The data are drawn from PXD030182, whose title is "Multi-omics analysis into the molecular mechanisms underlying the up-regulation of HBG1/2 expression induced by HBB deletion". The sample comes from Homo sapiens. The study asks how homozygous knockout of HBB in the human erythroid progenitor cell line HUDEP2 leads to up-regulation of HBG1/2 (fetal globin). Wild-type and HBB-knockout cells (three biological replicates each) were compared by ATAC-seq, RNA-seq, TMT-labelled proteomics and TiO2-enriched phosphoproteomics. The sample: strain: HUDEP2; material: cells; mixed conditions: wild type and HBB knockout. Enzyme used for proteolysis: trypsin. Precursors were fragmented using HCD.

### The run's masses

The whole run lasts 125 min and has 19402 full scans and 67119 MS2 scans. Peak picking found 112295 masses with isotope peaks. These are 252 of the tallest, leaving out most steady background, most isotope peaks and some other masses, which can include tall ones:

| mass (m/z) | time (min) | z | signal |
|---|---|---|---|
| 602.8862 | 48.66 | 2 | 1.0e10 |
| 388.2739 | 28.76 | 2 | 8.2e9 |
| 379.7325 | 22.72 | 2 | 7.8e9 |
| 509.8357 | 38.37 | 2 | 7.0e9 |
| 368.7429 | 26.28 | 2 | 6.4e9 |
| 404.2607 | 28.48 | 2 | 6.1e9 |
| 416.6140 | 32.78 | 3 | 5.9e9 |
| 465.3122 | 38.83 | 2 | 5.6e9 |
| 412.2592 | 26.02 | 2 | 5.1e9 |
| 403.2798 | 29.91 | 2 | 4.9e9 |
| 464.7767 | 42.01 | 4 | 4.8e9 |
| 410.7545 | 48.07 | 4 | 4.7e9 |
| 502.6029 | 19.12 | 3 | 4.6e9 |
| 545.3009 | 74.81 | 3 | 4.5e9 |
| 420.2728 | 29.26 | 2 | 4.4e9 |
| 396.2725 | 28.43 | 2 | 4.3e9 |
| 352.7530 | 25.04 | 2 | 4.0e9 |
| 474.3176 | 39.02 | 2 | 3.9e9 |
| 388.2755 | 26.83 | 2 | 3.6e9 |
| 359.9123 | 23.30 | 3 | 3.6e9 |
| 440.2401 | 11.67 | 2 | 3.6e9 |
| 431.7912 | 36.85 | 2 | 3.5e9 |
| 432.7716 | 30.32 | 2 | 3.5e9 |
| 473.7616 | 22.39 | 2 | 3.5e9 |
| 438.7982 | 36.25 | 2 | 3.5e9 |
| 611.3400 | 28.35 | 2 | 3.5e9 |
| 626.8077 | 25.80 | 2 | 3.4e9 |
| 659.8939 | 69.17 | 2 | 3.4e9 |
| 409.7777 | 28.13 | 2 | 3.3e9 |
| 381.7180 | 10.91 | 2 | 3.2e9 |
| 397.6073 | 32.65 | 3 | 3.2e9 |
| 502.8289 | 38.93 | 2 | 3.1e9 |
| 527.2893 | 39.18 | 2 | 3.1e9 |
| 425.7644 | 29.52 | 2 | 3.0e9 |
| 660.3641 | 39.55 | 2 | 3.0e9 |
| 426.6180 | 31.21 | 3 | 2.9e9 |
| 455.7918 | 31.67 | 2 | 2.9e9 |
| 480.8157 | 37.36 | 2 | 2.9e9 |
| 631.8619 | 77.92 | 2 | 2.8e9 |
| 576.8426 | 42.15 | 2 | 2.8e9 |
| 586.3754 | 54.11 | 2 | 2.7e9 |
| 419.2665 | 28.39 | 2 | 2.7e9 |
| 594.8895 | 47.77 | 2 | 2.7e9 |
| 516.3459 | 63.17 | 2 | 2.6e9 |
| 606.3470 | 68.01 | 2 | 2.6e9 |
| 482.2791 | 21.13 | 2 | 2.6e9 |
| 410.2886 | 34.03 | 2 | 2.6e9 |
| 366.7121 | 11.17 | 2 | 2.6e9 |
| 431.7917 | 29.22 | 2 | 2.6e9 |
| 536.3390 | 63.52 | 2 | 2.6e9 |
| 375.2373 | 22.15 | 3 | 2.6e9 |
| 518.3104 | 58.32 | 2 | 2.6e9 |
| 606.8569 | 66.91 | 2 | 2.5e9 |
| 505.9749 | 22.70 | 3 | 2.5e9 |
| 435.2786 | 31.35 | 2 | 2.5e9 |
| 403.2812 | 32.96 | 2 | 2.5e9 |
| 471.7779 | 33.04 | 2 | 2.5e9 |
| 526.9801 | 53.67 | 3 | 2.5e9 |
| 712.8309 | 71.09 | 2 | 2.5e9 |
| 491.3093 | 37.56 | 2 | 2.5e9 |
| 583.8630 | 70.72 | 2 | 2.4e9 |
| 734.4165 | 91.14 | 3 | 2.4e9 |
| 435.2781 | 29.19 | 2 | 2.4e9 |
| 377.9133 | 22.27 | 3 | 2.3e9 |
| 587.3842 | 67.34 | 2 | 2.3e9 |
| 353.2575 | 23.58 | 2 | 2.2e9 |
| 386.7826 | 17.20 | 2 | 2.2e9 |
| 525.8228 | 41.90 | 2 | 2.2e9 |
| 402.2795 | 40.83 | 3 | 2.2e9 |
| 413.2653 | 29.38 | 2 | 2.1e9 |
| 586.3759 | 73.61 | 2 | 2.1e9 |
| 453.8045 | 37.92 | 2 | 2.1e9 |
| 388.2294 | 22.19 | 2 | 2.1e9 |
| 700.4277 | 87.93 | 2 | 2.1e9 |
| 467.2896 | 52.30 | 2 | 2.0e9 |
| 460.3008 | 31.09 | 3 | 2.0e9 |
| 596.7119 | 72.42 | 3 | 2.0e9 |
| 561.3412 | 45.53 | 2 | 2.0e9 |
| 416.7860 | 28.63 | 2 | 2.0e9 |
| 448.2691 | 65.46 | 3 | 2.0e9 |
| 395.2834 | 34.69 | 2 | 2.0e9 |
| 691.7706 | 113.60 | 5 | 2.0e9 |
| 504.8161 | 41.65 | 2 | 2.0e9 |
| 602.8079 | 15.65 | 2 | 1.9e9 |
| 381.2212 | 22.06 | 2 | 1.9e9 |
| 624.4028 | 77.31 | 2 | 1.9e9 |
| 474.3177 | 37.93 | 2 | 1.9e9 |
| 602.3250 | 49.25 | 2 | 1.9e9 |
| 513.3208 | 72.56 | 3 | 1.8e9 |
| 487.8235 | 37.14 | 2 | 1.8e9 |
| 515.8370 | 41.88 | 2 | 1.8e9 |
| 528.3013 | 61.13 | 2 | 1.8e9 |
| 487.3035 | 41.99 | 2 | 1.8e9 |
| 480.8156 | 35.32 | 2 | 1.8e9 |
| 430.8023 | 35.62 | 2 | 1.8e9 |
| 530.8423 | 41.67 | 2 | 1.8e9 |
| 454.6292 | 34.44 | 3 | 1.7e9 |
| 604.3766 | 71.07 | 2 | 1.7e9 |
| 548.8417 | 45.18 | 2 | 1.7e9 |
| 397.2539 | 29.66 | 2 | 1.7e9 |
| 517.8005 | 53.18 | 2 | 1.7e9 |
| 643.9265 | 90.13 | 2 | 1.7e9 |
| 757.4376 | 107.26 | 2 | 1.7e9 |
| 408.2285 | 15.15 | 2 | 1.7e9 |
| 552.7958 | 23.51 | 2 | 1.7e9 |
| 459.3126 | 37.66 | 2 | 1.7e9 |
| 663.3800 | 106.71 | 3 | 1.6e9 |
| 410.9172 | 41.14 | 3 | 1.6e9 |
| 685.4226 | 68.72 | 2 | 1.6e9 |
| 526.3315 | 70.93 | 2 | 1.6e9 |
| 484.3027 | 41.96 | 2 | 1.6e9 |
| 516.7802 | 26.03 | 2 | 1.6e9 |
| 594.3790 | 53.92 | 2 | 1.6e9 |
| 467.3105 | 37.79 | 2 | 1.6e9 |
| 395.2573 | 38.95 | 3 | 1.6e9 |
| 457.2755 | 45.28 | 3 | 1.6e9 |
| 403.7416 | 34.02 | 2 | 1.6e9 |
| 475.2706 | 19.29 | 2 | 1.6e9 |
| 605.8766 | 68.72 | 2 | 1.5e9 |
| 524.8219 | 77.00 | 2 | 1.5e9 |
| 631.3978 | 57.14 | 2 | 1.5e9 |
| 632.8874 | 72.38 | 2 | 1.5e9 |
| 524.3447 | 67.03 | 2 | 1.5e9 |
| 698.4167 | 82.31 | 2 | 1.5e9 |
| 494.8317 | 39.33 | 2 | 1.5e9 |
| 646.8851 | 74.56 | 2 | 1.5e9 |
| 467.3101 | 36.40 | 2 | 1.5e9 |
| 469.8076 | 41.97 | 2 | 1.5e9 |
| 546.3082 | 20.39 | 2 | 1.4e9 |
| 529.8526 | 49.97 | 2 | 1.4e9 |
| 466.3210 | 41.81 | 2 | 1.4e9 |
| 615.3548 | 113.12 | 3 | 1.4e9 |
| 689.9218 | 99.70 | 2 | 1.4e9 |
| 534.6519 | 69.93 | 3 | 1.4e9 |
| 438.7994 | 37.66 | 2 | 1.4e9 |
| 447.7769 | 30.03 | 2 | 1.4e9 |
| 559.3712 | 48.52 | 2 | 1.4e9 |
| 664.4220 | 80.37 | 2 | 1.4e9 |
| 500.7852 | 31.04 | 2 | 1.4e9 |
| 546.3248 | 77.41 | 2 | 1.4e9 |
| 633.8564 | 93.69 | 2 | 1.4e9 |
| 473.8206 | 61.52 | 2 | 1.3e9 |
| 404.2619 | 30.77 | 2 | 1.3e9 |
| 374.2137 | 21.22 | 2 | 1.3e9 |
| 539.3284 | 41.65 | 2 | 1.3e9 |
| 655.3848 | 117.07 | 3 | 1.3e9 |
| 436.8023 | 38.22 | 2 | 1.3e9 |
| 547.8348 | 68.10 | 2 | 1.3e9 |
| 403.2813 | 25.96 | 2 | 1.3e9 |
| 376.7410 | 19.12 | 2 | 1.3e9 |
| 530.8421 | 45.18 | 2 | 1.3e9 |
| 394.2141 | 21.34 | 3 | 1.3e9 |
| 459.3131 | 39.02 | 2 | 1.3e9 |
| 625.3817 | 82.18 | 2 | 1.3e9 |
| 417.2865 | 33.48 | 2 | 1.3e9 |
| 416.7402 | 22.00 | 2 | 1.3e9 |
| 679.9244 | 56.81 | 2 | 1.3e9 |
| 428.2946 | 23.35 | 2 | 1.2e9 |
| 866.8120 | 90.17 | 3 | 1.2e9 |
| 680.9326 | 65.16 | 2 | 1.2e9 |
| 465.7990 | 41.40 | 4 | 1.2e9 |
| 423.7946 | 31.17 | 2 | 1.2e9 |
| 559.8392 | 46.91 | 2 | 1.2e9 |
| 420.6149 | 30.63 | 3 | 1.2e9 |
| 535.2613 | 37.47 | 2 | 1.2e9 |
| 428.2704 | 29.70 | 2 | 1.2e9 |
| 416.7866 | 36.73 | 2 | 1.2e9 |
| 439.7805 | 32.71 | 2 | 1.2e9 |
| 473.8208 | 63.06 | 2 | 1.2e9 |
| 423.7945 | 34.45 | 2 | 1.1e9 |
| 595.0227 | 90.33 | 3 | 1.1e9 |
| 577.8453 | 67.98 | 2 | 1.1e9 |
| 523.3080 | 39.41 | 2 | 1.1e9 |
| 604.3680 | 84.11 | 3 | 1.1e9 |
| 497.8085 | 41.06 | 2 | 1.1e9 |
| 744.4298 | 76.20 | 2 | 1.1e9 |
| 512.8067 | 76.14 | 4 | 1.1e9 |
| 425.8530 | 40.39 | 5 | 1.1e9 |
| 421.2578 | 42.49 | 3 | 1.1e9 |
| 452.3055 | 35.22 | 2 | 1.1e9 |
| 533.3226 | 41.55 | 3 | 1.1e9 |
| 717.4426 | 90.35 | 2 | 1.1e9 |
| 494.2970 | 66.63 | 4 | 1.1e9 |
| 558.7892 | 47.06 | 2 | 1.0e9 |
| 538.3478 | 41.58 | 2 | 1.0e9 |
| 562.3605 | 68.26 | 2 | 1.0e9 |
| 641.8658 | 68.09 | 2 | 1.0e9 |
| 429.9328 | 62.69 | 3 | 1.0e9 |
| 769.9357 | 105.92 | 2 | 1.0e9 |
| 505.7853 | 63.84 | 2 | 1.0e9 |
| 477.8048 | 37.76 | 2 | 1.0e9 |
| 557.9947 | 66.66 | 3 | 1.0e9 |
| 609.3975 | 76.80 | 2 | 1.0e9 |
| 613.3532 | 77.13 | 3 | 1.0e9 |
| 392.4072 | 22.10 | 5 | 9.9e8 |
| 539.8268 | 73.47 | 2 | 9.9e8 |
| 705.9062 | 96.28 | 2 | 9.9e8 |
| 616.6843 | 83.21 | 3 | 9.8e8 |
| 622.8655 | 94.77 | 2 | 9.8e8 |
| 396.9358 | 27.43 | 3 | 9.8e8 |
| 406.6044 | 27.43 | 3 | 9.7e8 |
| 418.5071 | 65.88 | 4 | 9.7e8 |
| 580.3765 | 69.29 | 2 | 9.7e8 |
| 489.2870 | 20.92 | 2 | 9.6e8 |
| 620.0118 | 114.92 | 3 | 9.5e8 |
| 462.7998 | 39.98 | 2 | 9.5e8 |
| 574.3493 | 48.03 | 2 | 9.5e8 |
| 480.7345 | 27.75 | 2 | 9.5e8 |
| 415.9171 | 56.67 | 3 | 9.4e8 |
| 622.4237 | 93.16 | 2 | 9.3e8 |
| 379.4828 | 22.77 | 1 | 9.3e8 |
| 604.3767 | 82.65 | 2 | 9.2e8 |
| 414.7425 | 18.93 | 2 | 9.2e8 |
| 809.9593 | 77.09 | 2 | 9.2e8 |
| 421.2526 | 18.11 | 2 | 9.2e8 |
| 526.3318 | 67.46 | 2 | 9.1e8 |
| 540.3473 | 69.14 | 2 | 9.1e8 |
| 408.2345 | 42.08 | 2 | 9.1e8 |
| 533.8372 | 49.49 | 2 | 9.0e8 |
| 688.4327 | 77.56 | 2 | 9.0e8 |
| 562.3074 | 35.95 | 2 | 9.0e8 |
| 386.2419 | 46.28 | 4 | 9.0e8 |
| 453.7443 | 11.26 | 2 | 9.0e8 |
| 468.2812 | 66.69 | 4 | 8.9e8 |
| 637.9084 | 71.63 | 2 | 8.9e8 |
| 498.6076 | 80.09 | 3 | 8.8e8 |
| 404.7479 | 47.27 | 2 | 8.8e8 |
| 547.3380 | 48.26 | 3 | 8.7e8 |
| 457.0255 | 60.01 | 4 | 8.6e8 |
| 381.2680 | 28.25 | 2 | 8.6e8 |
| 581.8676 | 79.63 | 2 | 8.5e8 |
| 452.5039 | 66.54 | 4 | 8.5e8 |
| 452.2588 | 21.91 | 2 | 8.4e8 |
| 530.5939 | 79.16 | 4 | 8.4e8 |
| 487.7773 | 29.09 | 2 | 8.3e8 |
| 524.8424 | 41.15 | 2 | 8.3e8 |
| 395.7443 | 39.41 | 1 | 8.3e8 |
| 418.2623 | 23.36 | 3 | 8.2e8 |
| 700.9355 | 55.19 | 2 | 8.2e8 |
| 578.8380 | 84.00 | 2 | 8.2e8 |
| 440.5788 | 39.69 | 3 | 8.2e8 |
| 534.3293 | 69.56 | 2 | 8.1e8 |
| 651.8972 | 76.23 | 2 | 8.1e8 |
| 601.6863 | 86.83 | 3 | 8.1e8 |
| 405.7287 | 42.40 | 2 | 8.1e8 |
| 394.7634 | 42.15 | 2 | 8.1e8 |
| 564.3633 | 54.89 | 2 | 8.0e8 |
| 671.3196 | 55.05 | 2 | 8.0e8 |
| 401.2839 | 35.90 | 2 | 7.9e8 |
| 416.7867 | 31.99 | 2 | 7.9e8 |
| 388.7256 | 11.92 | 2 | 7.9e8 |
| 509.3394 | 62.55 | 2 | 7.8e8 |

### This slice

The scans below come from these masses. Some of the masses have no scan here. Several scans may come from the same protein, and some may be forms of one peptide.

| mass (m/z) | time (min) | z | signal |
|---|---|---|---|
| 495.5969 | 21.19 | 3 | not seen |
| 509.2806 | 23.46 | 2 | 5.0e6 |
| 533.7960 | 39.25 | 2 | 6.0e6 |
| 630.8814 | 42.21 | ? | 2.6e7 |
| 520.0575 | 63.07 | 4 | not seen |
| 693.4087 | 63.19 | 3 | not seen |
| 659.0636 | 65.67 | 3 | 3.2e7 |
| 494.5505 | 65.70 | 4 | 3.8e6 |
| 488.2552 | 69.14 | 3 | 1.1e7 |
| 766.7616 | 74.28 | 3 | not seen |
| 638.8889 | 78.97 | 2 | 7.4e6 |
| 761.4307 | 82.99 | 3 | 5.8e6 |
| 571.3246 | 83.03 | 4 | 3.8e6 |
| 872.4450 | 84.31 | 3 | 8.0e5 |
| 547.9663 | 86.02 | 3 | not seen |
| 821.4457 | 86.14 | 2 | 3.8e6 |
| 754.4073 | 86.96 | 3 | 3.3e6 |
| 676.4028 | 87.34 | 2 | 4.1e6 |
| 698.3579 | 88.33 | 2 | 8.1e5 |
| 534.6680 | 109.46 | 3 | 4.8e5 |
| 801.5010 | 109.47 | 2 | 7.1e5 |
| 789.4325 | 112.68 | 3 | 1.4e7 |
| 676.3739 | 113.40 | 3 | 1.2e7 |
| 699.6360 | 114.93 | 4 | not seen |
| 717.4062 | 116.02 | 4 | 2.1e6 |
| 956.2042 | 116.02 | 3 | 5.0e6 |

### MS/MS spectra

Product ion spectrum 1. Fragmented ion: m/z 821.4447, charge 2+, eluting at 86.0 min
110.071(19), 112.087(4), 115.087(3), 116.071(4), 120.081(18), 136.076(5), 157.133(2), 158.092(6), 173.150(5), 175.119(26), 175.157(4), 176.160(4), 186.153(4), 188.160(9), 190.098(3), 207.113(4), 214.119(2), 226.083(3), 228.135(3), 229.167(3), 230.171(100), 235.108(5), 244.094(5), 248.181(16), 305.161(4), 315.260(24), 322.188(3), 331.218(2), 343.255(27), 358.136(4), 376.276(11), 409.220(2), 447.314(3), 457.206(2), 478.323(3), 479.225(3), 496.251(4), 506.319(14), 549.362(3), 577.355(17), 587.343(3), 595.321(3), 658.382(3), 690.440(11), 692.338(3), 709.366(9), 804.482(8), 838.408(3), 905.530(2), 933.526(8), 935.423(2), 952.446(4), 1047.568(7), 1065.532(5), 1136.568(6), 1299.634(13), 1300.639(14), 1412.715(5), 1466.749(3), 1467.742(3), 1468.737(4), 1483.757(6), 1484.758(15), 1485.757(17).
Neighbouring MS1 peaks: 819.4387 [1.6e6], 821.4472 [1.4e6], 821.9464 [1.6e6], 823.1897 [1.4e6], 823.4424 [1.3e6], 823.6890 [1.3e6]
Peak assignments: 175.119: y1, 322.188: y2, 409.220: y3, 496.251: y4, 595.321: y5, 709.366: y6, 838.408: y7, 952.446: y8, 1065.532: y9, 1136.568: y10, 1299.634: y11, 343.255: b1, 506.319: b2, 577.355: b3, 690.440: b4, 804.482: b5, 933.526: b6, 1047.568: b7, 158.092: y1-NH3, 305.161: y2-NH3, 479.225: y4-NH3, 692.338: y6-NH3, 935.423: y8-NH3, 315.260: a1, 478.323: a2, 549.362: a3, 905.530: a6, 207.113: int(YA-CO), 214.119: int(NV), 226.083: int(NE-H2O), 228.135: int(LN), 235.108: int(YA), 244.094: int(NE), 358.136: int(NEN), 457.206: int(NENV), 112.087: imm(R-NH3), 120.081: imm(F), 136.076: imm(Y), 230.171: cleaved tag, 1300.639: y11 M+1
Peptide call: [+229.1629]-IYALNENVSSFR, 0.99
Source protein: UV radiation resistance-associated gene protein (UVRAG, Q9P2Y5)

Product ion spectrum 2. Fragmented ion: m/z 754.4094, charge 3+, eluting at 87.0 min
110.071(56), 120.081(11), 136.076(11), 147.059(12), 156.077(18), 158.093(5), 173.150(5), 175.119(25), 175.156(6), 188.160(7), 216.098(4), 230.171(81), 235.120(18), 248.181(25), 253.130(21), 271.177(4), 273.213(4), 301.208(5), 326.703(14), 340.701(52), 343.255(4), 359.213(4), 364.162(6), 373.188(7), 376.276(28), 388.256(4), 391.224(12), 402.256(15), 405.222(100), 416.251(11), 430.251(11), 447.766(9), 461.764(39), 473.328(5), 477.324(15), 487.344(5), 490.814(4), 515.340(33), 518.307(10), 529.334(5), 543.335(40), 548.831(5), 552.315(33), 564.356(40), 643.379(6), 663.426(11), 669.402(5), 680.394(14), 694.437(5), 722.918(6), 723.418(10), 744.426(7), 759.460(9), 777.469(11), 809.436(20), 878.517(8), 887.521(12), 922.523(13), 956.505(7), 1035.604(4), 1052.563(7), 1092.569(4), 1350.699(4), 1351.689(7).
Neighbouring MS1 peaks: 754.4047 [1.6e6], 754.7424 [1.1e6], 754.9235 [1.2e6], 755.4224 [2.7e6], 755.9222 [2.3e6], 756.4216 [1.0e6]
Peak assignments: 376.276: y1, 477.324: y2, 564.356: y3, 663.426: y4, 777.469: y5, 878.517: y6, 1052.563: y7, 359.213: b1, 430.251: b2, 543.335: b3, 680.394: b4, 340.701: b4 2+, 809.436: b5, 405.222: b5 2+, 922.523: b6, 461.764: b6 2+, 1035.604: b7, 518.307: b7 2+, 759.460: y5-H2O, 402.256: a2, 515.340: a3, 216.098: int(TN), 110.071: imm(H), 230.171: cleaved tag
Peptide call: [+229.1629]-EALHELLC[+71.0371]C[+71.0371]TNVSTK[+229.1629], 0.90
Source protein: Integrator complex subunit 4 (INTS4, Q96HW7)

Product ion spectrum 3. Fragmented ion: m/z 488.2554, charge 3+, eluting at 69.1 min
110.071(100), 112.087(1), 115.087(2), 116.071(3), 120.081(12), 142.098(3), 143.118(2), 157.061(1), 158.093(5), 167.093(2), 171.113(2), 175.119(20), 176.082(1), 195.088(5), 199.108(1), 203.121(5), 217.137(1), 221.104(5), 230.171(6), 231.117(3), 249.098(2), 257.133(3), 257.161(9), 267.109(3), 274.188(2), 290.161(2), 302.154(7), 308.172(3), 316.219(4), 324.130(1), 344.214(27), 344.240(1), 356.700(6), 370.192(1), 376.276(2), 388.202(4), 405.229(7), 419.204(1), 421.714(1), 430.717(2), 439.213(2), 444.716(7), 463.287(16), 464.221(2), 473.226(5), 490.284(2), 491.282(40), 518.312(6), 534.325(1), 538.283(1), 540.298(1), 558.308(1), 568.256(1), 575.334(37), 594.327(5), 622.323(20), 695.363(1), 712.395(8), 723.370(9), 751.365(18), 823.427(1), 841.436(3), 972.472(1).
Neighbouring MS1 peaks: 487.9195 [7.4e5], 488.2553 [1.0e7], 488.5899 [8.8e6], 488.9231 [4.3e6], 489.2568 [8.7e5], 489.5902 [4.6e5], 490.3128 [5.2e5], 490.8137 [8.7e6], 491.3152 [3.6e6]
Peak assignments: 175.119: y1, 274.188: y2, 405.229: y3, 518.312: y4, 575.334: y5, 712.395: y6, 356.700: y6 2+, 841.436: y7, 972.472: y8, 344.214: b1, 491.282: b2, 622.323: b3, 751.365: b4, 444.716: b5 2+, 473.226: b6 2+, 158.093: y1-NH3, 257.161: y2-NH3, 388.202: y3-NH3, 558.308: y5-NH3, 695.363: y6-NH3, 823.427: y7-H2O, 464.221: b6-H2O 2+, 316.219: a1, 463.287: a2, 594.327: a3, 723.370: a4, 143.118: int(GL-CO), 167.093: int(HG-CO), 171.113: int(GL), 195.088: int(HG), 203.121: int(MV-CO), 231.117: int(MV), 249.098: int(EH-H2O), 267.109: int(EH), 302.154: int(GLM), 308.172: int(HGL), 324.130: int(EHG), 439.213: int(HGLM), 110.071: imm(H), 112.087: imm(R-NH3), 120.081: imm(F), 230.171: cleaved tag
Peptide call: [+229.1629]-NFMEHGLMVR, 0.99
Source protein: UV radiation resistance-associated gene protein (UVRAG, Q9P2Y5)

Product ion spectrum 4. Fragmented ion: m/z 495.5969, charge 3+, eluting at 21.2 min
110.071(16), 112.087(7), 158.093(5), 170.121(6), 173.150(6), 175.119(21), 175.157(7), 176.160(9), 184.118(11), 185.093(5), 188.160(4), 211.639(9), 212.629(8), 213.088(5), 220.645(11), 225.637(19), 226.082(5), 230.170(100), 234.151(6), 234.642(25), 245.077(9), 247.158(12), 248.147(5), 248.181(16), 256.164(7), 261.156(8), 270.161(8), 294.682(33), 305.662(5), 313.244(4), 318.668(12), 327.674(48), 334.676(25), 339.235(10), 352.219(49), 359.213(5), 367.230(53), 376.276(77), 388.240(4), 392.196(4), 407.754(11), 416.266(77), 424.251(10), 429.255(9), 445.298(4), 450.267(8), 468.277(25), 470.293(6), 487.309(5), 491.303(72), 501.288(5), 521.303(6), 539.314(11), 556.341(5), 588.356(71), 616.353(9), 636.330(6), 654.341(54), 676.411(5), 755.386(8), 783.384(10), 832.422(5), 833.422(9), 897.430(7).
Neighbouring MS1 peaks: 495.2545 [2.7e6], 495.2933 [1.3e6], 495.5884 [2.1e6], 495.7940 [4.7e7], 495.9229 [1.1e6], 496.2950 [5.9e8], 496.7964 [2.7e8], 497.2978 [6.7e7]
Peak assignments: 376.276: y1, 491.303: y2, 588.356: y3, 294.682: y3 2+, 367.230: b1, 184.118: b1 2+, 468.277: b2, 234.642: b2 2+, 539.314: b3, 270.161: b3 2+, 654.341: b4, 327.674: b4 2+, 783.384: b5, 392.196: b5 2+, 897.430: b6, 450.267: b2-H2O, 225.637: b2-H2O 2+, 521.303: b3-H2O, 261.156: b3-H2O 2+, 636.330: b4-H2O, 318.668: b4-H2O 2+, 339.235: a1, 755.386: a5, 185.093: int(PD-CO), 213.088: int(PD), 245.077: int(DE), 110.071: imm(H), 230.170: cleaved tag
Peptide call: [+229.1629]-HTADENPDK[+229.1629], 0.99
Source protein: Protein ECT2 (ECT2, Q9H8V3)

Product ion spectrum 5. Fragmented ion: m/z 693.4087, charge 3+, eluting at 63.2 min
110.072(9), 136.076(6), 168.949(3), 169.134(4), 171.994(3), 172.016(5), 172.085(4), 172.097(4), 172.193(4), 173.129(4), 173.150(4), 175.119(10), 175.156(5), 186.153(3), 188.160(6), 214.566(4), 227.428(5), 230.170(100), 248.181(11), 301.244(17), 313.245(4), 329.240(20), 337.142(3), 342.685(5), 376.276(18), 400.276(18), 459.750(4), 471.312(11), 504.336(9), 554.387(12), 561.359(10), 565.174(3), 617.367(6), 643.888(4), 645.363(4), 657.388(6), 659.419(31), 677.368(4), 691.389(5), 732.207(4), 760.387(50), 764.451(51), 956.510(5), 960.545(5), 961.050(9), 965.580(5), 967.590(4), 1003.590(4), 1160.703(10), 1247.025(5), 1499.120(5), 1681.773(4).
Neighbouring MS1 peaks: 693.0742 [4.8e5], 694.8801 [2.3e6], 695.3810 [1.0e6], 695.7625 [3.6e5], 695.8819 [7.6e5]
Peak assignments: 376.276: y1, 504.336: y2, 764.451: y4, 561.359: y5 2+, 659.419: y7 2+, 329.240: b1, 400.276: b2, 471.312: b3, 645.363: b4, 760.387: b5, 956.510: b7, 657.388: b8 2+, 301.244: a1, 617.367: a4, 554.387: int(PVK[+229.1629]), 136.076: imm(Y), 230.170: cleaved tag
Peptide call: [+229.1629]-VAAC[+71.0371]DPVK[+229.1629]PYQK[+229.1629] picked at isotope +1, 0.90
Source protein: Polypeptide N-acetylgalactosaminyltransferase 5 (GALNT5, Q7Z7M9)

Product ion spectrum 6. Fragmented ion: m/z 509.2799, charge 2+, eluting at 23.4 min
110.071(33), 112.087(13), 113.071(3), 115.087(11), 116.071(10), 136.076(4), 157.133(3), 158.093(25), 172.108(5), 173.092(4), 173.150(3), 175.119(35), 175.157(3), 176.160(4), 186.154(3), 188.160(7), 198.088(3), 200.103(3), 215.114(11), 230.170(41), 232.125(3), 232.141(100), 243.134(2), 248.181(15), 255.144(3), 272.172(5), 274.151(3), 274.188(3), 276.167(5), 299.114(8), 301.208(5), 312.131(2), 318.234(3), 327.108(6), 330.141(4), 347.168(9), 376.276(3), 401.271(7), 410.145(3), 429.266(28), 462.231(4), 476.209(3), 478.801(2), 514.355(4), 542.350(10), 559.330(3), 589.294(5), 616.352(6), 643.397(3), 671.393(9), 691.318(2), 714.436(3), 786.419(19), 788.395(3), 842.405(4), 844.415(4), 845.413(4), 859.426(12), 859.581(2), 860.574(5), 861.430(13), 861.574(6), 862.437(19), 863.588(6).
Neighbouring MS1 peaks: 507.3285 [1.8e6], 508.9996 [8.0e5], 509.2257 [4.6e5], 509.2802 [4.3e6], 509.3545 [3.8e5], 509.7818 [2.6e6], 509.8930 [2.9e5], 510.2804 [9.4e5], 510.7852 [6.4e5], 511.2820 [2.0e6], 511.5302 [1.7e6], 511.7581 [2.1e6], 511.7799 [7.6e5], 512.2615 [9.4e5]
Peak assignments: 175.119: y1, 232.141: y2, 347.168: y3, 476.209: y4, 589.294: y5, 301.208: b1, 429.266: b2, 542.350: b3, 671.393: b4, 786.419: b5, 158.093: y1-NH3, 215.114: y2-NH3, 330.141: y3-NH3, 401.271: a2, 514.355: a3, 643.397: a4, 243.134: int(LE), 112.087: imm(R-NH3), 230.170: cleaved tag
Peptide call: [+229.1629]-AQLEDGR, 0.99
Source protein: Transcriptional enhancer factor TEF-4 (TEAD2, Q15562)

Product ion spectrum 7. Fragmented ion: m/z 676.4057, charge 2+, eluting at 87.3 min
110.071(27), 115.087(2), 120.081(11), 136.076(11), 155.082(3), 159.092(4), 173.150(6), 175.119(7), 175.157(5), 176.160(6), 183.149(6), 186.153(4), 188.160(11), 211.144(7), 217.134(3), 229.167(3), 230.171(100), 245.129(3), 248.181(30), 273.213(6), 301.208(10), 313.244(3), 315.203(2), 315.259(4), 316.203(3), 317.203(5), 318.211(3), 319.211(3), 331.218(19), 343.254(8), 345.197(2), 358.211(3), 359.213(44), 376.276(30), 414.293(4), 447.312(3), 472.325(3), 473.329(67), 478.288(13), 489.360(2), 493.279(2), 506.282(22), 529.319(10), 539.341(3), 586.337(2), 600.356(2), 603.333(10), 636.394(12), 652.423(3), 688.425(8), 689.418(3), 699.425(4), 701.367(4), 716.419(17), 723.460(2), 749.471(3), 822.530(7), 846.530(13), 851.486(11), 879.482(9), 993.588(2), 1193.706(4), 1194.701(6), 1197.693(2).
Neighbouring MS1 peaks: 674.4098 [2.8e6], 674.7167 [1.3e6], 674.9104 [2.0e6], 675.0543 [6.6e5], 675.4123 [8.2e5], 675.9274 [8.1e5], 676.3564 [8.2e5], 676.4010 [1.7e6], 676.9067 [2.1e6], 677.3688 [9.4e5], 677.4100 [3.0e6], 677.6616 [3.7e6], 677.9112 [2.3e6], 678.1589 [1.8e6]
Peak assignments: 376.276: y1, 473.329: y2, 636.394: y3, 749.471: y4, 846.530: y5, 359.213: b1, 506.282: b2, 603.333: b3, 716.419: b4, 879.482: b5, 331.218: a1, 478.288: a2, 688.425: a4, 851.486: a5, 183.149: int(PL-CO), 211.144: int(PL), 217.134: int(FP-CO), 245.129: int(FP), 358.211: int(FPL), 120.081: imm(F), 136.076: imm(Y), 230.171: cleaved tag
Peptide call: [+229.1629]-EFPLYPK[+229.1629], 0.99
Source protein: UV radiation resistance-associated gene protein (UVRAG, Q9P2Y5)

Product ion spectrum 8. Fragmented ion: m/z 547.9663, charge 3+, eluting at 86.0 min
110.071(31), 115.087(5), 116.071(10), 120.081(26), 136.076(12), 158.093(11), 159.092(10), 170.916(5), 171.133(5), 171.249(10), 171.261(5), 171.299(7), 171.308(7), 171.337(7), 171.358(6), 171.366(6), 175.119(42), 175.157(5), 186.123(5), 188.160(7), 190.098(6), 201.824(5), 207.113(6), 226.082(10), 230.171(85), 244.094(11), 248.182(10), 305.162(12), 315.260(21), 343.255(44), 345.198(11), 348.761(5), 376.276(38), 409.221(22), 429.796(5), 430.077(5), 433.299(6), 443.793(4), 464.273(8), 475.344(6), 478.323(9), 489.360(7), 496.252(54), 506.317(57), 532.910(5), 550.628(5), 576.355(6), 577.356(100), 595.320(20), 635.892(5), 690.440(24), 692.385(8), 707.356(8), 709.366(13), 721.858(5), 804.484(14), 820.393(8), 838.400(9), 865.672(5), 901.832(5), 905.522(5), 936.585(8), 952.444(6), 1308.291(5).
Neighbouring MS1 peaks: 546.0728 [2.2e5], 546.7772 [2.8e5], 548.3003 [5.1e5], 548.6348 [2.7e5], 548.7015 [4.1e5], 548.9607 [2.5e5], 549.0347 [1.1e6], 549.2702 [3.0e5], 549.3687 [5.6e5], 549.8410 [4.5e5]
Same neutral mass as scan 1, at another charge and at about the same time. The peaks in common include that scan's b5, y1, y3, y4, y5, y6, y7 and y8.
Peak assignments: 175.119: y1, 409.221: y3, 496.252: y4, 595.320: y5, 709.366: y6, 838.400: y7, 952.444: y8, 343.255: b1, 506.317: b2, 577.356: b3, 690.440: b4, 804.484: b5, 158.093: y1-NH3, 305.162: y2-NH3, 820.393: y7-H2O, 315.260: a1, 478.323: a2, 226.082: int(NE-H2O), 244.094: int(NE), 120.081: imm(F), 136.076: imm(Y), 230.171: cleaved tag
Peptide call: [+229.1629]-IYALNENVSSFR, 0.99
Source protein: UV radiation resistance-associated gene protein (UVRAG, Q9P2Y5)

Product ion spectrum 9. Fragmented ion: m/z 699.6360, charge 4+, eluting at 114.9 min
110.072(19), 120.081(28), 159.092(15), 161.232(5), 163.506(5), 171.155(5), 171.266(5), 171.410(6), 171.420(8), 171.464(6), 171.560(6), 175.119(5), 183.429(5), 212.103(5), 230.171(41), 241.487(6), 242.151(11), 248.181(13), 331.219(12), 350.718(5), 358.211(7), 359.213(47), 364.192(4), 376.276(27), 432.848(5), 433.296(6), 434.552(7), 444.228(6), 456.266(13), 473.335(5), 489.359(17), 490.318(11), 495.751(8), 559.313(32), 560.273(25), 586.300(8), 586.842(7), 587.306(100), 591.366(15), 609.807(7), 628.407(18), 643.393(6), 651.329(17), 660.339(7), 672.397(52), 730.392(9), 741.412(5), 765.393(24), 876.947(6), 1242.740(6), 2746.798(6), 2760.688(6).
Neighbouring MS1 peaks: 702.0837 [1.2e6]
Peak assignments: none
Peptide call: no confident match

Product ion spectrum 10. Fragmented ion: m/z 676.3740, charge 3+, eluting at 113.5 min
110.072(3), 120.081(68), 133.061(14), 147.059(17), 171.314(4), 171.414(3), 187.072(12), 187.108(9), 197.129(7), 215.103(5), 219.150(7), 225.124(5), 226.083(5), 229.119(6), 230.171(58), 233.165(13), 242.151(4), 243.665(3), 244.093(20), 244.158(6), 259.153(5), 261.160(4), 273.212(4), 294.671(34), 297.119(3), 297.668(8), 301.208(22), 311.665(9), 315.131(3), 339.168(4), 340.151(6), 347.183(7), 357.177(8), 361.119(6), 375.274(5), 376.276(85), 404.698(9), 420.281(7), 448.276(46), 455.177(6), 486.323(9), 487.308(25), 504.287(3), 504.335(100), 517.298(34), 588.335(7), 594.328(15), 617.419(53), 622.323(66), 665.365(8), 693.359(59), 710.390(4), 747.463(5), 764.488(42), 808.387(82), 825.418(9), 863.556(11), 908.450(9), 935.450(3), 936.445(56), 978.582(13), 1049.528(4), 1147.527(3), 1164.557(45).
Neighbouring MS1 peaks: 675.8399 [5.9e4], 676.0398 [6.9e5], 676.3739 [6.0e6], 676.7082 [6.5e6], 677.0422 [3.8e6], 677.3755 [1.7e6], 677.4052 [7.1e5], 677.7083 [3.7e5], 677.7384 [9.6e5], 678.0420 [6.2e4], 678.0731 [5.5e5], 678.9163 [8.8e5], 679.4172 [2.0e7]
Peak assignments: 376.276: y1, 504.335: y2, 617.419: y3, 764.488: y4, 863.556: y5, 978.582: y6, 301.208: b1, 448.276: b2, 622.323: b3, 693.359: b4, 808.387: b5, 936.445: b6, 1049.528: b7, 1164.557: b8, 486.323: y2-H2O, 487.308: y2-NH3, 244.158: y2-NH3 2+, 747.463: y4-NH3, 1147.527: b8-NH3, 273.212: a1, 420.281: a2, 594.328: a3, 665.365: a4, 908.450: a6, 187.072: int(AD), 187.108: int(DV-CO), 215.103: int(DV), 229.119: int(LD), 233.165: int(FL-CO), 242.151: int(QL), 244.093: int(DQ), 261.160: int(FL), 315.131: int(ADQ), 357.177: int(DQL), 361.119: int(C[+71.0371]AD), 120.081: imm(F), 230.171: cleaved tag
Peptide call: [+229.1629]-AFC[+71.0371]ADQLDVFLQK[+229.1629], 0.90
Source protein: RNA-binding protein 27 (RBM27, Q9P2N5)

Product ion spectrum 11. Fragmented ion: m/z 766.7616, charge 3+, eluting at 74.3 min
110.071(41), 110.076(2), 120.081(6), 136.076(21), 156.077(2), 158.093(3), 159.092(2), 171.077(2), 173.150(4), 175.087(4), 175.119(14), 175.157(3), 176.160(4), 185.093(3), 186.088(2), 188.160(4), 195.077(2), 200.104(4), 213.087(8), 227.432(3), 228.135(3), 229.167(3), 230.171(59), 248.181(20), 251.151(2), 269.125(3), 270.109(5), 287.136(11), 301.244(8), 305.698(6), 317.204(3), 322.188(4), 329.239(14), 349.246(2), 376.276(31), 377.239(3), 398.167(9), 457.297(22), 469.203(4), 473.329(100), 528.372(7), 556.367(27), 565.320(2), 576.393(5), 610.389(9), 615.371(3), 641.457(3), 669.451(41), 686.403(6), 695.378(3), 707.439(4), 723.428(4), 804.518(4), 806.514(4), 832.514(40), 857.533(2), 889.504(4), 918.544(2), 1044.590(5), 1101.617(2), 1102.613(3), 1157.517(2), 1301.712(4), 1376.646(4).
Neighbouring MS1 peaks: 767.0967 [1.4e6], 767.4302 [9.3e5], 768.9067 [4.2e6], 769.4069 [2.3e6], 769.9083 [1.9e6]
Peak assignments: 376.276: y1, 473.329: y2, 610.389: y3, 305.698: y3 2+, 329.239: b1, 457.297: b2, 556.367: b3, 669.451: b4, 832.514: b5, 1044.590: b7, 1101.617: b8, 806.514: y5-CH4SO, 301.244: a1, 528.372: a3, 641.457: a4, 804.518: a5, 158.093: int(GQ-CO), 185.093: int(PD-CO), 186.088: int(GQ), 200.104: int(QA), 213.087: int(PD), 228.135: int(QV), 251.151: int(IH), 270.109: int(PDG), 398.167: int(PDGQ), 469.203: int(PDGQA), 110.071: imm(H), 136.076: imm(Y), 230.171: cleaved tag, 1102.613: b8 M+1
Peptide call: [+229.1629]-VQVLYPDGQAQM[+15.9949]IHPK[+229.1629], 0.99
Source protein: Integrator complex subunit 4 (INTS4, Q96HW7)

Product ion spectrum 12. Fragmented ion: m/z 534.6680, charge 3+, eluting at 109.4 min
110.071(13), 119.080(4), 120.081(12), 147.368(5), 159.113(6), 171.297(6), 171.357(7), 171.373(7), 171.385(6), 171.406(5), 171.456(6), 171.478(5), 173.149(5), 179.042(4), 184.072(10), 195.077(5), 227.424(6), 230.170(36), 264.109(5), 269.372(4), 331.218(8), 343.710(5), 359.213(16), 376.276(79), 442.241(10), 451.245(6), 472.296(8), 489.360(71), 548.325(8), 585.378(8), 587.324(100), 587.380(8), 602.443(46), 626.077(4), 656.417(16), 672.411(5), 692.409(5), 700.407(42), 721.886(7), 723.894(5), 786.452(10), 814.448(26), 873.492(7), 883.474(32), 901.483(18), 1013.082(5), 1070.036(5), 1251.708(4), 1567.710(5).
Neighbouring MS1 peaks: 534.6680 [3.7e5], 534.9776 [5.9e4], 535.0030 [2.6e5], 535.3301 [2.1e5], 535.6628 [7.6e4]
Peak assignments: 376.276: y1, 489.360: y2, 602.443: y3, 359.213: b1, 472.296: b2, 587.324: b3, 700.407: b4, 814.448: b5, 901.483: b6, 883.474: b6-H2O, 331.218: a1, 672.411: a4, 786.452: a5, 873.492: a6, 230.170: cleaved tag
Peptide call: [+229.1629]-ELDLNSVLLK[+229.1629], 0.99
Source protein: Ribonuclease T2 (RNASET2, O00584)

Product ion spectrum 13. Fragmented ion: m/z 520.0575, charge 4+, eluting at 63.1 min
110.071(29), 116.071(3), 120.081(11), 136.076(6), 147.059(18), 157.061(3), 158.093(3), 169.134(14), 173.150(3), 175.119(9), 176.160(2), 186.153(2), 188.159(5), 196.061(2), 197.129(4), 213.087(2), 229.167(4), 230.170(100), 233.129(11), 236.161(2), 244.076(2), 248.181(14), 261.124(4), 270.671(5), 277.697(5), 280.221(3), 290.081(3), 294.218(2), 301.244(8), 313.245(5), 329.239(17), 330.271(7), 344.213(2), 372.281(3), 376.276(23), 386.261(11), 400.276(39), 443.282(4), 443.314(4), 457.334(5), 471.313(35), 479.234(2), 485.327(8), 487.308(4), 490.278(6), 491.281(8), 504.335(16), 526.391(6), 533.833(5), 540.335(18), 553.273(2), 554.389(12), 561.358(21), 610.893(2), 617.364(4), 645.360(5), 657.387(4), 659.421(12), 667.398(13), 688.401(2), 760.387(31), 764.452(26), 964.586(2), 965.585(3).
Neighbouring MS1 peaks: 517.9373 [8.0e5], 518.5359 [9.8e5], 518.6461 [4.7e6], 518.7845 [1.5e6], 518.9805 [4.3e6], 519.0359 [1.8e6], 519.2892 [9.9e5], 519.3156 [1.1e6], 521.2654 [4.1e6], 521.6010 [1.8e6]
Peak assignments: 376.276: y1, 504.335: y2, 667.398: y3, 764.452: y4, 561.358: y5 2+, 610.893: y6 2+, 659.421: y7 2+, 329.239: b1, 400.276: b2, 471.313: b3, 645.360: b4, 760.387: b5, 657.387: b8 2+, 487.308: y2-NH3, 301.244: a1, 372.281: a2, 443.314: a3, 617.364: a4, 169.134: int(PV-CO), 197.129: int(PV), 213.087: int(DP), 233.129: int(PY-CO), 261.124: int(PY), 290.081: int(C[+71.0371]D), 457.334: int(VK[+229.1629]), 554.389: int(PVK[+229.1629]), 136.076: imm(Y), 230.170: cleaved tag
Peptide call: [+229.1629]-VAAC[+71.0371]DPVK[+229.1629]PYQK[+229.1629], 0.90
Source protein: Polypeptide N-acetylgalactosaminyltransferase 5 (GALNT5, Q7Z7M9)

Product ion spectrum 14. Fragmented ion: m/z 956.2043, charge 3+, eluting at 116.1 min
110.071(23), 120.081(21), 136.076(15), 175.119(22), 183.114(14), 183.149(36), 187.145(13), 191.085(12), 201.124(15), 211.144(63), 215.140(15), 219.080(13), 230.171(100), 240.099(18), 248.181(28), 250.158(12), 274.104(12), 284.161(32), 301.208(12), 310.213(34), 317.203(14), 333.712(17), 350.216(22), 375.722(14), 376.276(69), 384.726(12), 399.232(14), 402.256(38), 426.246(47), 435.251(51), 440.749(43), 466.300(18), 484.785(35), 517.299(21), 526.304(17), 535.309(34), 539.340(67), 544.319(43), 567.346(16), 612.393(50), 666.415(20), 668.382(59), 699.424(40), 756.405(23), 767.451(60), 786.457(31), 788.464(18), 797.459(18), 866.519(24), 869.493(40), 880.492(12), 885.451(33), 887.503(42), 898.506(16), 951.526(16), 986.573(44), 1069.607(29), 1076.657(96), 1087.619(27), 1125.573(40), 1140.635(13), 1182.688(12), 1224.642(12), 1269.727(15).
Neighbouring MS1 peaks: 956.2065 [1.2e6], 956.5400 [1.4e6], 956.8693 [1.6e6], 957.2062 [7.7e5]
Peak assignments: 376.276: y1, 539.340: y2, 668.382: y3, 767.451: y4, 866.519: y5, 1076.657: y7, 301.208: b1, 402.256: b2, 612.393: b4, 699.424: b5, 786.457: b6, 887.503: b7, 986.573: b8, 1087.619: b9, 869.493: b7-H2O, 1069.607: b9-H2O, 1182.688: b10-H2O, 1269.727: b11-H2O, 183.114: int(LS-H2O), 183.149: int(PL-CO), 187.145: int(TL-CO), 191.085: int(SM-CO), 201.124: int(LS), 211.144: int(PL), 215.140: int(TL), 219.080: int(SM), 274.104: int(SAD), 310.213: int(VPL), 136.076: imm(Y), 230.171: cleaved tag
Peptide call: [+229.1629]-ATPLSSTVTLSMSADVPLVVEYK[+229.1629], 0.99
Source protein: Proliferating cell nuclear antigen (PCNA, P12004)

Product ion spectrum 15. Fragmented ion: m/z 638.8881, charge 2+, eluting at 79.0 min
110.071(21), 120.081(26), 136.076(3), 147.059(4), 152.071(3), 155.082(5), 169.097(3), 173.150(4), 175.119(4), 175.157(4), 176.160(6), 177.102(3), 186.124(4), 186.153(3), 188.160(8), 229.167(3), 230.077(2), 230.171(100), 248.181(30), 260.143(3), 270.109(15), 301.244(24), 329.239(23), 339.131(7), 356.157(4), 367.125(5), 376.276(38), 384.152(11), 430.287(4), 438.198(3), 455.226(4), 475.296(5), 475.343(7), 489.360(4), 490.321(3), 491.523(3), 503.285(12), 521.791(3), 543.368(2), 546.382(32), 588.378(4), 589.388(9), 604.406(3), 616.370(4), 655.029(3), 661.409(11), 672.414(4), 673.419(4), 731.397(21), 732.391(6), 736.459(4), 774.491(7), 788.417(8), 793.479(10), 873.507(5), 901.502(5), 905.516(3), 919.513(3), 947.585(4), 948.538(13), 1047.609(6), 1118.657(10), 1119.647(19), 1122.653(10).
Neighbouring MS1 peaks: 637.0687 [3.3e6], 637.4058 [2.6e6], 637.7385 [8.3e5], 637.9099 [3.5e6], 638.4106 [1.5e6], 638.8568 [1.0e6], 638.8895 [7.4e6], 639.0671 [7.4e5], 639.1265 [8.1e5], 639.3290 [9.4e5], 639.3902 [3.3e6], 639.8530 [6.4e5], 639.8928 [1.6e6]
Peak assignments: 376.276: y1, 489.360: y2, 546.382: y3, 661.409: y4, 774.491: y5, 948.538: y6, 329.239: b1, 503.285: b2, 616.370: b3, 731.397: b4, 788.417: b5, 901.502: b6, 301.244: a1, 588.378: a3, 873.507: a6, 230.171: cleaved tag
Peptide call: [+229.1629]-VC[+71.0371]LDGLK[+229.1629], 0.90
Source protein: UV radiation resistance-associated gene protein (UVRAG, Q9P2Y5)

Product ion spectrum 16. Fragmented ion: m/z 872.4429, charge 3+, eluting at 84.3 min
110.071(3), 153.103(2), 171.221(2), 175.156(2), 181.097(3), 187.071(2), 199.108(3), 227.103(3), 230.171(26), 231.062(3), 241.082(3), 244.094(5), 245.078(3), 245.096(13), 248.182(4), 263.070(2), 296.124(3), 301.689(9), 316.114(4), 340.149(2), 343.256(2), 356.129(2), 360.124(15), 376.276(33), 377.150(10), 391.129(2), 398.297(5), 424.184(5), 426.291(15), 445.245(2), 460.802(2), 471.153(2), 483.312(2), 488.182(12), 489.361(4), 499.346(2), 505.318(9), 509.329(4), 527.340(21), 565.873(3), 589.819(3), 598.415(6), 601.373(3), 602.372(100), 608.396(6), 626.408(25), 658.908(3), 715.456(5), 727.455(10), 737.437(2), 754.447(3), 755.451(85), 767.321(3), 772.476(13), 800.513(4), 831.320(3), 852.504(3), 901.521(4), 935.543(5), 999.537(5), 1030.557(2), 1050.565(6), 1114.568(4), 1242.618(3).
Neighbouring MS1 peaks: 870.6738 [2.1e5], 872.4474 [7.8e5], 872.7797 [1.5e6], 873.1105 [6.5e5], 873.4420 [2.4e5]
Peak assignments: none
Peptide call: no confident match

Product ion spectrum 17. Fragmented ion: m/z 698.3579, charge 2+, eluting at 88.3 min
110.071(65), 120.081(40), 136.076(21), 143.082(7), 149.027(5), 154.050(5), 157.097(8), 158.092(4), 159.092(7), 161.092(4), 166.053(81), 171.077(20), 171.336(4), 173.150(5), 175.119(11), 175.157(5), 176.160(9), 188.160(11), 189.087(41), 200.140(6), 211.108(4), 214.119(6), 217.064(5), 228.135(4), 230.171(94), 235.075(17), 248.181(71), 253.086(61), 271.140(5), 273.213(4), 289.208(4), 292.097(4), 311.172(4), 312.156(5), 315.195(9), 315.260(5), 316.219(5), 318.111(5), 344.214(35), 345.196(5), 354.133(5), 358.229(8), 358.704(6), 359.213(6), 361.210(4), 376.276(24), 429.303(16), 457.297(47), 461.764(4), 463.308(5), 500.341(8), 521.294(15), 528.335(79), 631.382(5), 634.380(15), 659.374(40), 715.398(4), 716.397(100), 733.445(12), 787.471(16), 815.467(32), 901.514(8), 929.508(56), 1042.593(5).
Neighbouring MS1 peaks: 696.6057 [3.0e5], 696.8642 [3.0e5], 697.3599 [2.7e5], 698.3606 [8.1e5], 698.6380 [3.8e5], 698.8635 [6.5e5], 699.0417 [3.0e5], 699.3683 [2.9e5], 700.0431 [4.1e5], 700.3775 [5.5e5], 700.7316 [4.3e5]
Peak assignments: 166.053: y1, 253.086: y2, 354.133: y3, 344.214: b1, 457.297: b2, 528.335: b3, 659.374: b4, 716.397: b5, 815.467: b6, 929.508: b7, 1042.593: b8, 189.087: y2-CH4SO, 235.075: y2-H2O, 316.219: a1, 429.303: a2, 500.341: a3, 631.382: a4, 787.471: a6, 901.514: a7, 157.097: int(GV), 200.140: int(NL-CO), 214.119: int(VN), 228.135: int(NL), 271.140: int(GVN), 230.171: cleaved tag
Peptide call: [+229.1629]-NLAMGVNLTSM[+15.9949], 0.90
Source protein: Proliferating cell nuclear antigen (PCNA, P12004)

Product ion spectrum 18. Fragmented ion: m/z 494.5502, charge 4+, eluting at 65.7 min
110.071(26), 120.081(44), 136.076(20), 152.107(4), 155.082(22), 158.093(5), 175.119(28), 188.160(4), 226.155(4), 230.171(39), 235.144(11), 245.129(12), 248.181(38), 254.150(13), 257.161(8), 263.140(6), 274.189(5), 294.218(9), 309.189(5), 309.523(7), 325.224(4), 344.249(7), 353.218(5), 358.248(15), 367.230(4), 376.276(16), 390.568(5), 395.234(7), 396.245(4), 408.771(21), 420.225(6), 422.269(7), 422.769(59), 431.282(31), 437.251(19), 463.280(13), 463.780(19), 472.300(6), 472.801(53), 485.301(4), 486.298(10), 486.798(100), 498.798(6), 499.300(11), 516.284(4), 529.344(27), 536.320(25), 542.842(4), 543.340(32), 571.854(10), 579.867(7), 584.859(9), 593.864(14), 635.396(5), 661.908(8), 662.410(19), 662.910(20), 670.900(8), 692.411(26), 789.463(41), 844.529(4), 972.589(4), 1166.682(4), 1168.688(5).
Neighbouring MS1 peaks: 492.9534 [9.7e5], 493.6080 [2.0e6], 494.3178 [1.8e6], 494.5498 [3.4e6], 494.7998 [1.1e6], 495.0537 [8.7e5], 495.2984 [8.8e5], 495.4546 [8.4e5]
Peak assignments: 175.119: y1, 274.189: y2, 437.251: y3, 536.320: y4, 692.411: y6, 789.463: y7, 395.234: y7 2+, 294.218: b1 2+, 358.248: b2 2+, 844.529: b3, 422.769: b3 2+, 972.589: b4, 486.798: b4 2+, 543.340: b5 2+, 593.864: b6 2+, 670.900: b8 2+, 158.093: y1-NH3, 257.161: y2-NH3, 420.225: y3-NH3, 584.859: b6-H2O 2+, 155.082: int(PG), 235.144: int(VY-CO), 254.150: int(PGV), 263.140: int(VY), 353.218: int(PGVV), 516.284: int(PGVVY), 136.076: imm(Y), 230.171: cleaved tag
Peptide call: [+229.1629]-K[+229.1629]QEQLTPGVVYVR, 0.99
Source protein: MKI67 FHA domain-interacting nucleolar phosphoprotein (NIFK, Q9BYG3)

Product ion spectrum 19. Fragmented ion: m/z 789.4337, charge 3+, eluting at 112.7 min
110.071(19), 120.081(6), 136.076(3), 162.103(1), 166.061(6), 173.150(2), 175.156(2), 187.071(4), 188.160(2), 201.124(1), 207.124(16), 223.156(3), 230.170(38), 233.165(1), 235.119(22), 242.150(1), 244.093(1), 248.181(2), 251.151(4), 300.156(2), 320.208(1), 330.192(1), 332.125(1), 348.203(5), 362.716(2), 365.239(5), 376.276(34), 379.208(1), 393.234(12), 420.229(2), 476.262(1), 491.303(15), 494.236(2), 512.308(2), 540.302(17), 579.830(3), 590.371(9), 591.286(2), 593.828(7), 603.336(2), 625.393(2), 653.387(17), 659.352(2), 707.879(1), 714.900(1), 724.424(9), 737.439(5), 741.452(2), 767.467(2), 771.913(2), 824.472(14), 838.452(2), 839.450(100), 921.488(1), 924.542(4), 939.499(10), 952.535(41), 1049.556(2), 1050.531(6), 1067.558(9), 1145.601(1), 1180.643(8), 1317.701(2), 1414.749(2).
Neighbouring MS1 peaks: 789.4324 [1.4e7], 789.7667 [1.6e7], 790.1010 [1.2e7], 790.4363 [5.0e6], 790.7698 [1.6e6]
Peak assignments: 376.276: y1, 491.303: y2, 590.371: y3, 737.439: y4, 824.472: y5, 939.499: y6, 1067.558: y7, 1180.643: y8, 1317.701: y9, 659.352: y9 2+, 1414.749: y10, 707.879: y10 2+, 393.234: b1, 540.302: b2, 653.387: b3, 724.424: b4, 839.450: b5, 952.535: b6, 593.828: b8 2+, 771.913: b11 2+, 921.488: y6-H2O, 1049.556: y7-H2O, 1050.531: y7-NH3, 365.239: a1, 512.308: a2, 625.393: a3, 924.542: a6, 187.071: int(AD), 207.124: int(PH-CO), 223.156: int(HL-CO), 235.119: int(PH), 242.150: int(LQ), 244.093: int(QD), 251.151: int(HL), 300.156: int(IAD), 348.203: int(LPH), 379.208: int(HLQ), 476.262: int(PHLQ), 494.236: int(HLQD), 591.286: int(PHLQD), 110.071: imm(H), 120.081: imm(F), 136.076: imm(Y), 230.170: cleaved tag
Peptide call: [+229.1629]-YFIADLPHLQDSFVDK[+229.1629], 0.99
Source protein: Integrator complex subunit 4 (INTS4, Q96HW7)

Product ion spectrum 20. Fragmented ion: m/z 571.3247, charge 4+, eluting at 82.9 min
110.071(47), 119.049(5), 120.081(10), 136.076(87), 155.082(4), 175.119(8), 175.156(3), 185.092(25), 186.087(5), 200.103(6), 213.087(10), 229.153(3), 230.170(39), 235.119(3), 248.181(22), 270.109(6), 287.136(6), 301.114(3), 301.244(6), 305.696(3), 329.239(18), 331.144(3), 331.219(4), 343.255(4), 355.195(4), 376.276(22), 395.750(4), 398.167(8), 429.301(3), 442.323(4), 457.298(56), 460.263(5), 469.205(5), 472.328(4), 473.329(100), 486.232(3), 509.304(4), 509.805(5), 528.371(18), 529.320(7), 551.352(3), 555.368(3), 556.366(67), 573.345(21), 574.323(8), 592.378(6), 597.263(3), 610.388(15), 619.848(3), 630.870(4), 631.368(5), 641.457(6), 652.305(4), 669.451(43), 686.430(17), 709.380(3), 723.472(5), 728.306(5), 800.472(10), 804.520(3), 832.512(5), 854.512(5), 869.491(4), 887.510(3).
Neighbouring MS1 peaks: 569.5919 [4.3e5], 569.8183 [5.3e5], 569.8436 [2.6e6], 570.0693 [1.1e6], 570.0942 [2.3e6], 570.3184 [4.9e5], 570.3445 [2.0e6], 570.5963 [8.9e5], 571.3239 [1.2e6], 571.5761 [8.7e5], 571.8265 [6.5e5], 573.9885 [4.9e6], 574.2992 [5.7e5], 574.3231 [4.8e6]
Compared with scan 11, the neutral mass is about 15.99 Da lighter. Recurring here: that scan's b2, b3, b4, b5, y1, y2, y3 and y3 2+.
Peak assignments: 376.276: y1, 473.329: y2, 610.388: y3, 305.696: y3 2+, 723.472: y4, 854.512: y5, 619.848: y9 2+, 329.239: b1, 457.298: b2, 556.366: b3, 669.451: b4, 832.512: b5, 592.378: y3-H2O, 301.244: a1, 429.301: a2, 528.371: a3, 641.457: a4, 804.520: a5, 185.092: int(PD-CO), 186.087: int(GQ), 200.103: int(QA), 213.087: int(PD), 235.119: int(HP), 270.109: int(PDG), 301.114: int(DGQ), 331.144: int(AQM), 398.167: int(PDGQ), 469.205: int(PDGQA), 597.263: int(PDGQAQ), 110.071: imm(H), 136.076: imm(Y), 230.170: cleaved tag
Peptide call: [+229.1629]-VQVLYPDGQAQMIHPK[+229.1629], 0.99
Source protein: Integrator complex subunit 4 (INTS4, Q96HW7)

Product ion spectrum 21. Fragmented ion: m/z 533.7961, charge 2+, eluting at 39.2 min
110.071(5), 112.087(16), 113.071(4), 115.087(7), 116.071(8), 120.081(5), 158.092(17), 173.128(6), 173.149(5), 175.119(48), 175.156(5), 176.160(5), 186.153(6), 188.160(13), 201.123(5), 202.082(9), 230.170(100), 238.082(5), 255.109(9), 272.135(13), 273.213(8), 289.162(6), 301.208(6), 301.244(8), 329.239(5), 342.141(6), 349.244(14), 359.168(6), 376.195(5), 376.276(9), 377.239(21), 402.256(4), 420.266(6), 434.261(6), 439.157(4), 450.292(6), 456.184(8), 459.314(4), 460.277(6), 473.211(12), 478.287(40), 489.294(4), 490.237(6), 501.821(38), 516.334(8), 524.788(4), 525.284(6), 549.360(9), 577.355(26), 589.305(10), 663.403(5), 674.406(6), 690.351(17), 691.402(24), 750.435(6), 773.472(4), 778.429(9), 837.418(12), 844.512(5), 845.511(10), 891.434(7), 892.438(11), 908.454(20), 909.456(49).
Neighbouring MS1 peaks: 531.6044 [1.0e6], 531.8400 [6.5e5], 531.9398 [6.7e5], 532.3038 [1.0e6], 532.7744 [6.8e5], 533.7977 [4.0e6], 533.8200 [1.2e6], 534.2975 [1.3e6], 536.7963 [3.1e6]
Peak assignments: 175.119: y1, 289.162: y2, 376.195: y3, 490.237: y4, 589.305: y5, 690.351: y6, 377.239: b1, 478.287: b2, 577.355: b3, 691.402: b4, 778.429: b5, 158.092: y1-NH3, 272.135: y2-NH3, 359.168: y3-NH3, 473.211: y4-NH3, 460.277: b2-H2O, 349.244: a1, 450.292: a2, 549.360: a3, 663.403: a4, 750.435: a5, 524.788: parent-H2O 2+, 525.284: parent-NH3 2+, 173.128: int(TV-CO), 201.123: int(TV), 202.082: int(NS), 112.087: imm(R-NH3), 120.081: imm(F), 230.170: cleaved tag
Peptide call: [+229.1629]-FTVNSNR, 0.99
Source protein: Polypeptide N-acetylgalactosaminyltransferase 5 (GALNT5, Q7Z7M9)

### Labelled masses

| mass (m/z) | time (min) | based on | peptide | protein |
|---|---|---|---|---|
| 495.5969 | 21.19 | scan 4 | [+229.1629]-HTADENPDK[+229.1629] | ECT2 |
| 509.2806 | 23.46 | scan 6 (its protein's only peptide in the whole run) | [+229.1629]-AQLEDGR | TEAD2 (rests on one peptide) |
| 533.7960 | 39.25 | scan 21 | [+229.1629]-FTVNSNR | GALNT5 |
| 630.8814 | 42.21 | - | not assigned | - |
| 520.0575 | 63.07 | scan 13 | [+229.1629]-VAAC[+71.0371]DPVK[+229.1629]PYQK[+229.1629] | GALNT5 |
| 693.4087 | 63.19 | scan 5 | [+229.1629]-VAAC[+71.0371]DPVK[+229.1629]PYQK[+229.1629] picked at isotope +1 | GALNT5 |
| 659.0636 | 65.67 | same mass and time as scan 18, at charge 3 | [+229.1629]-K[+229.1629]QEQLTPGVVYVR | NIFK |
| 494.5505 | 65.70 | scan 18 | [+229.1629]-K[+229.1629]QEQLTPGVVYVR | NIFK |
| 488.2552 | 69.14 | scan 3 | [+229.1629]-NFMEHGLMVR | UVRAG |
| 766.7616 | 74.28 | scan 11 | [+229.1629]-VQVLYPDGQAQM[+15.9949]IHPK[+229.1629] | INTS4 |
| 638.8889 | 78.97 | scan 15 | [+229.1629]-VC[+71.0371]LDGLK[+229.1629] | UVRAG |
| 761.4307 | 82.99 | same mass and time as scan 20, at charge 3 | [+229.1629]-VQVLYPDGQAQMIHPK[+229.1629] | INTS4 |
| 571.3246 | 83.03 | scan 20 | [+229.1629]-VQVLYPDGQAQMIHPK[+229.1629] | INTS4 |
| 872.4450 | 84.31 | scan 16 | not assigned | - |
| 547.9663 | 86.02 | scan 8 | [+229.1629]-IYALNENVSSFR | UVRAG |
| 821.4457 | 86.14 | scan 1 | [+229.1629]-IYALNENVSSFR | UVRAG |
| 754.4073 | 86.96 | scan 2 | [+229.1629]-EALHELLC[+71.0371]C[+71.0371]TNVSTK[+229.1629] | INTS4 |
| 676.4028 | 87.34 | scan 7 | [+229.1629]-EFPLYPK[+229.1629] | UVRAG |
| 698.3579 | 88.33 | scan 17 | [+229.1629]-NLAMGVNLTSM[+15.9949] | PCNA |
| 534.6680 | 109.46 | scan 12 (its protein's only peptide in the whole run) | [+229.1629]-ELDLNSVLLK[+229.1629] | RNASET2 (rests on one peptide) |
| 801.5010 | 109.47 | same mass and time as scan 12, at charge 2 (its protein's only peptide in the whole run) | [+229.1629]-ELDLNSVLLK[+229.1629] | RNASET2 (rests on one peptide) |
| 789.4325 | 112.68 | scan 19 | [+229.1629]-YFIADLPHLQDSFVDK[+229.1629] | INTS4 |
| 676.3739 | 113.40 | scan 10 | [+229.1629]-AFC[+71.0371]ADQLDVFLQK[+229.1629] | RBM27 |
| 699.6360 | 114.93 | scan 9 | not assigned | - |
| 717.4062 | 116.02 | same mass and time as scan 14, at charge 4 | [+229.1629]-ATPLSSTVTLSMSADVPLVVEYK[+229.1629] | PCNA |
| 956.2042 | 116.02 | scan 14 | [+229.1629]-ATPLSSTVTLSMSADVPLVVEYK[+229.1629] | PCNA |

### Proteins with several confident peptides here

- Scans 1, 3, 7, 8 and 15: 4 peptides of UV radiation resistance-associated gene protein (UVRAG, Q9P2Y5). These scans cover residues 133-139, 409-415, 456-465 and 680-691 of its 699 residues.
- Scans 2, 11, 19 and 20: 3 peptides of Integrator complex subunit 4 (INTS4, Q96HW7). These scans cover residues 465-479, 764-779 and 863-878 of its 963 residues.
- Scans 5, 13 and 21: 2 peptides of Polypeptide N-acetylgalactosaminyltransferase 5 (GALNT5, Q7Z7M9). These scans cover residues 281-287 and 920-931 of its 940 residues.
- Scans 14 and 17: 2 peptides of Proliferating cell nuclear antigen (PCNA, P12004). These scans cover residues 65-75 and 218-240 of its 261 residues.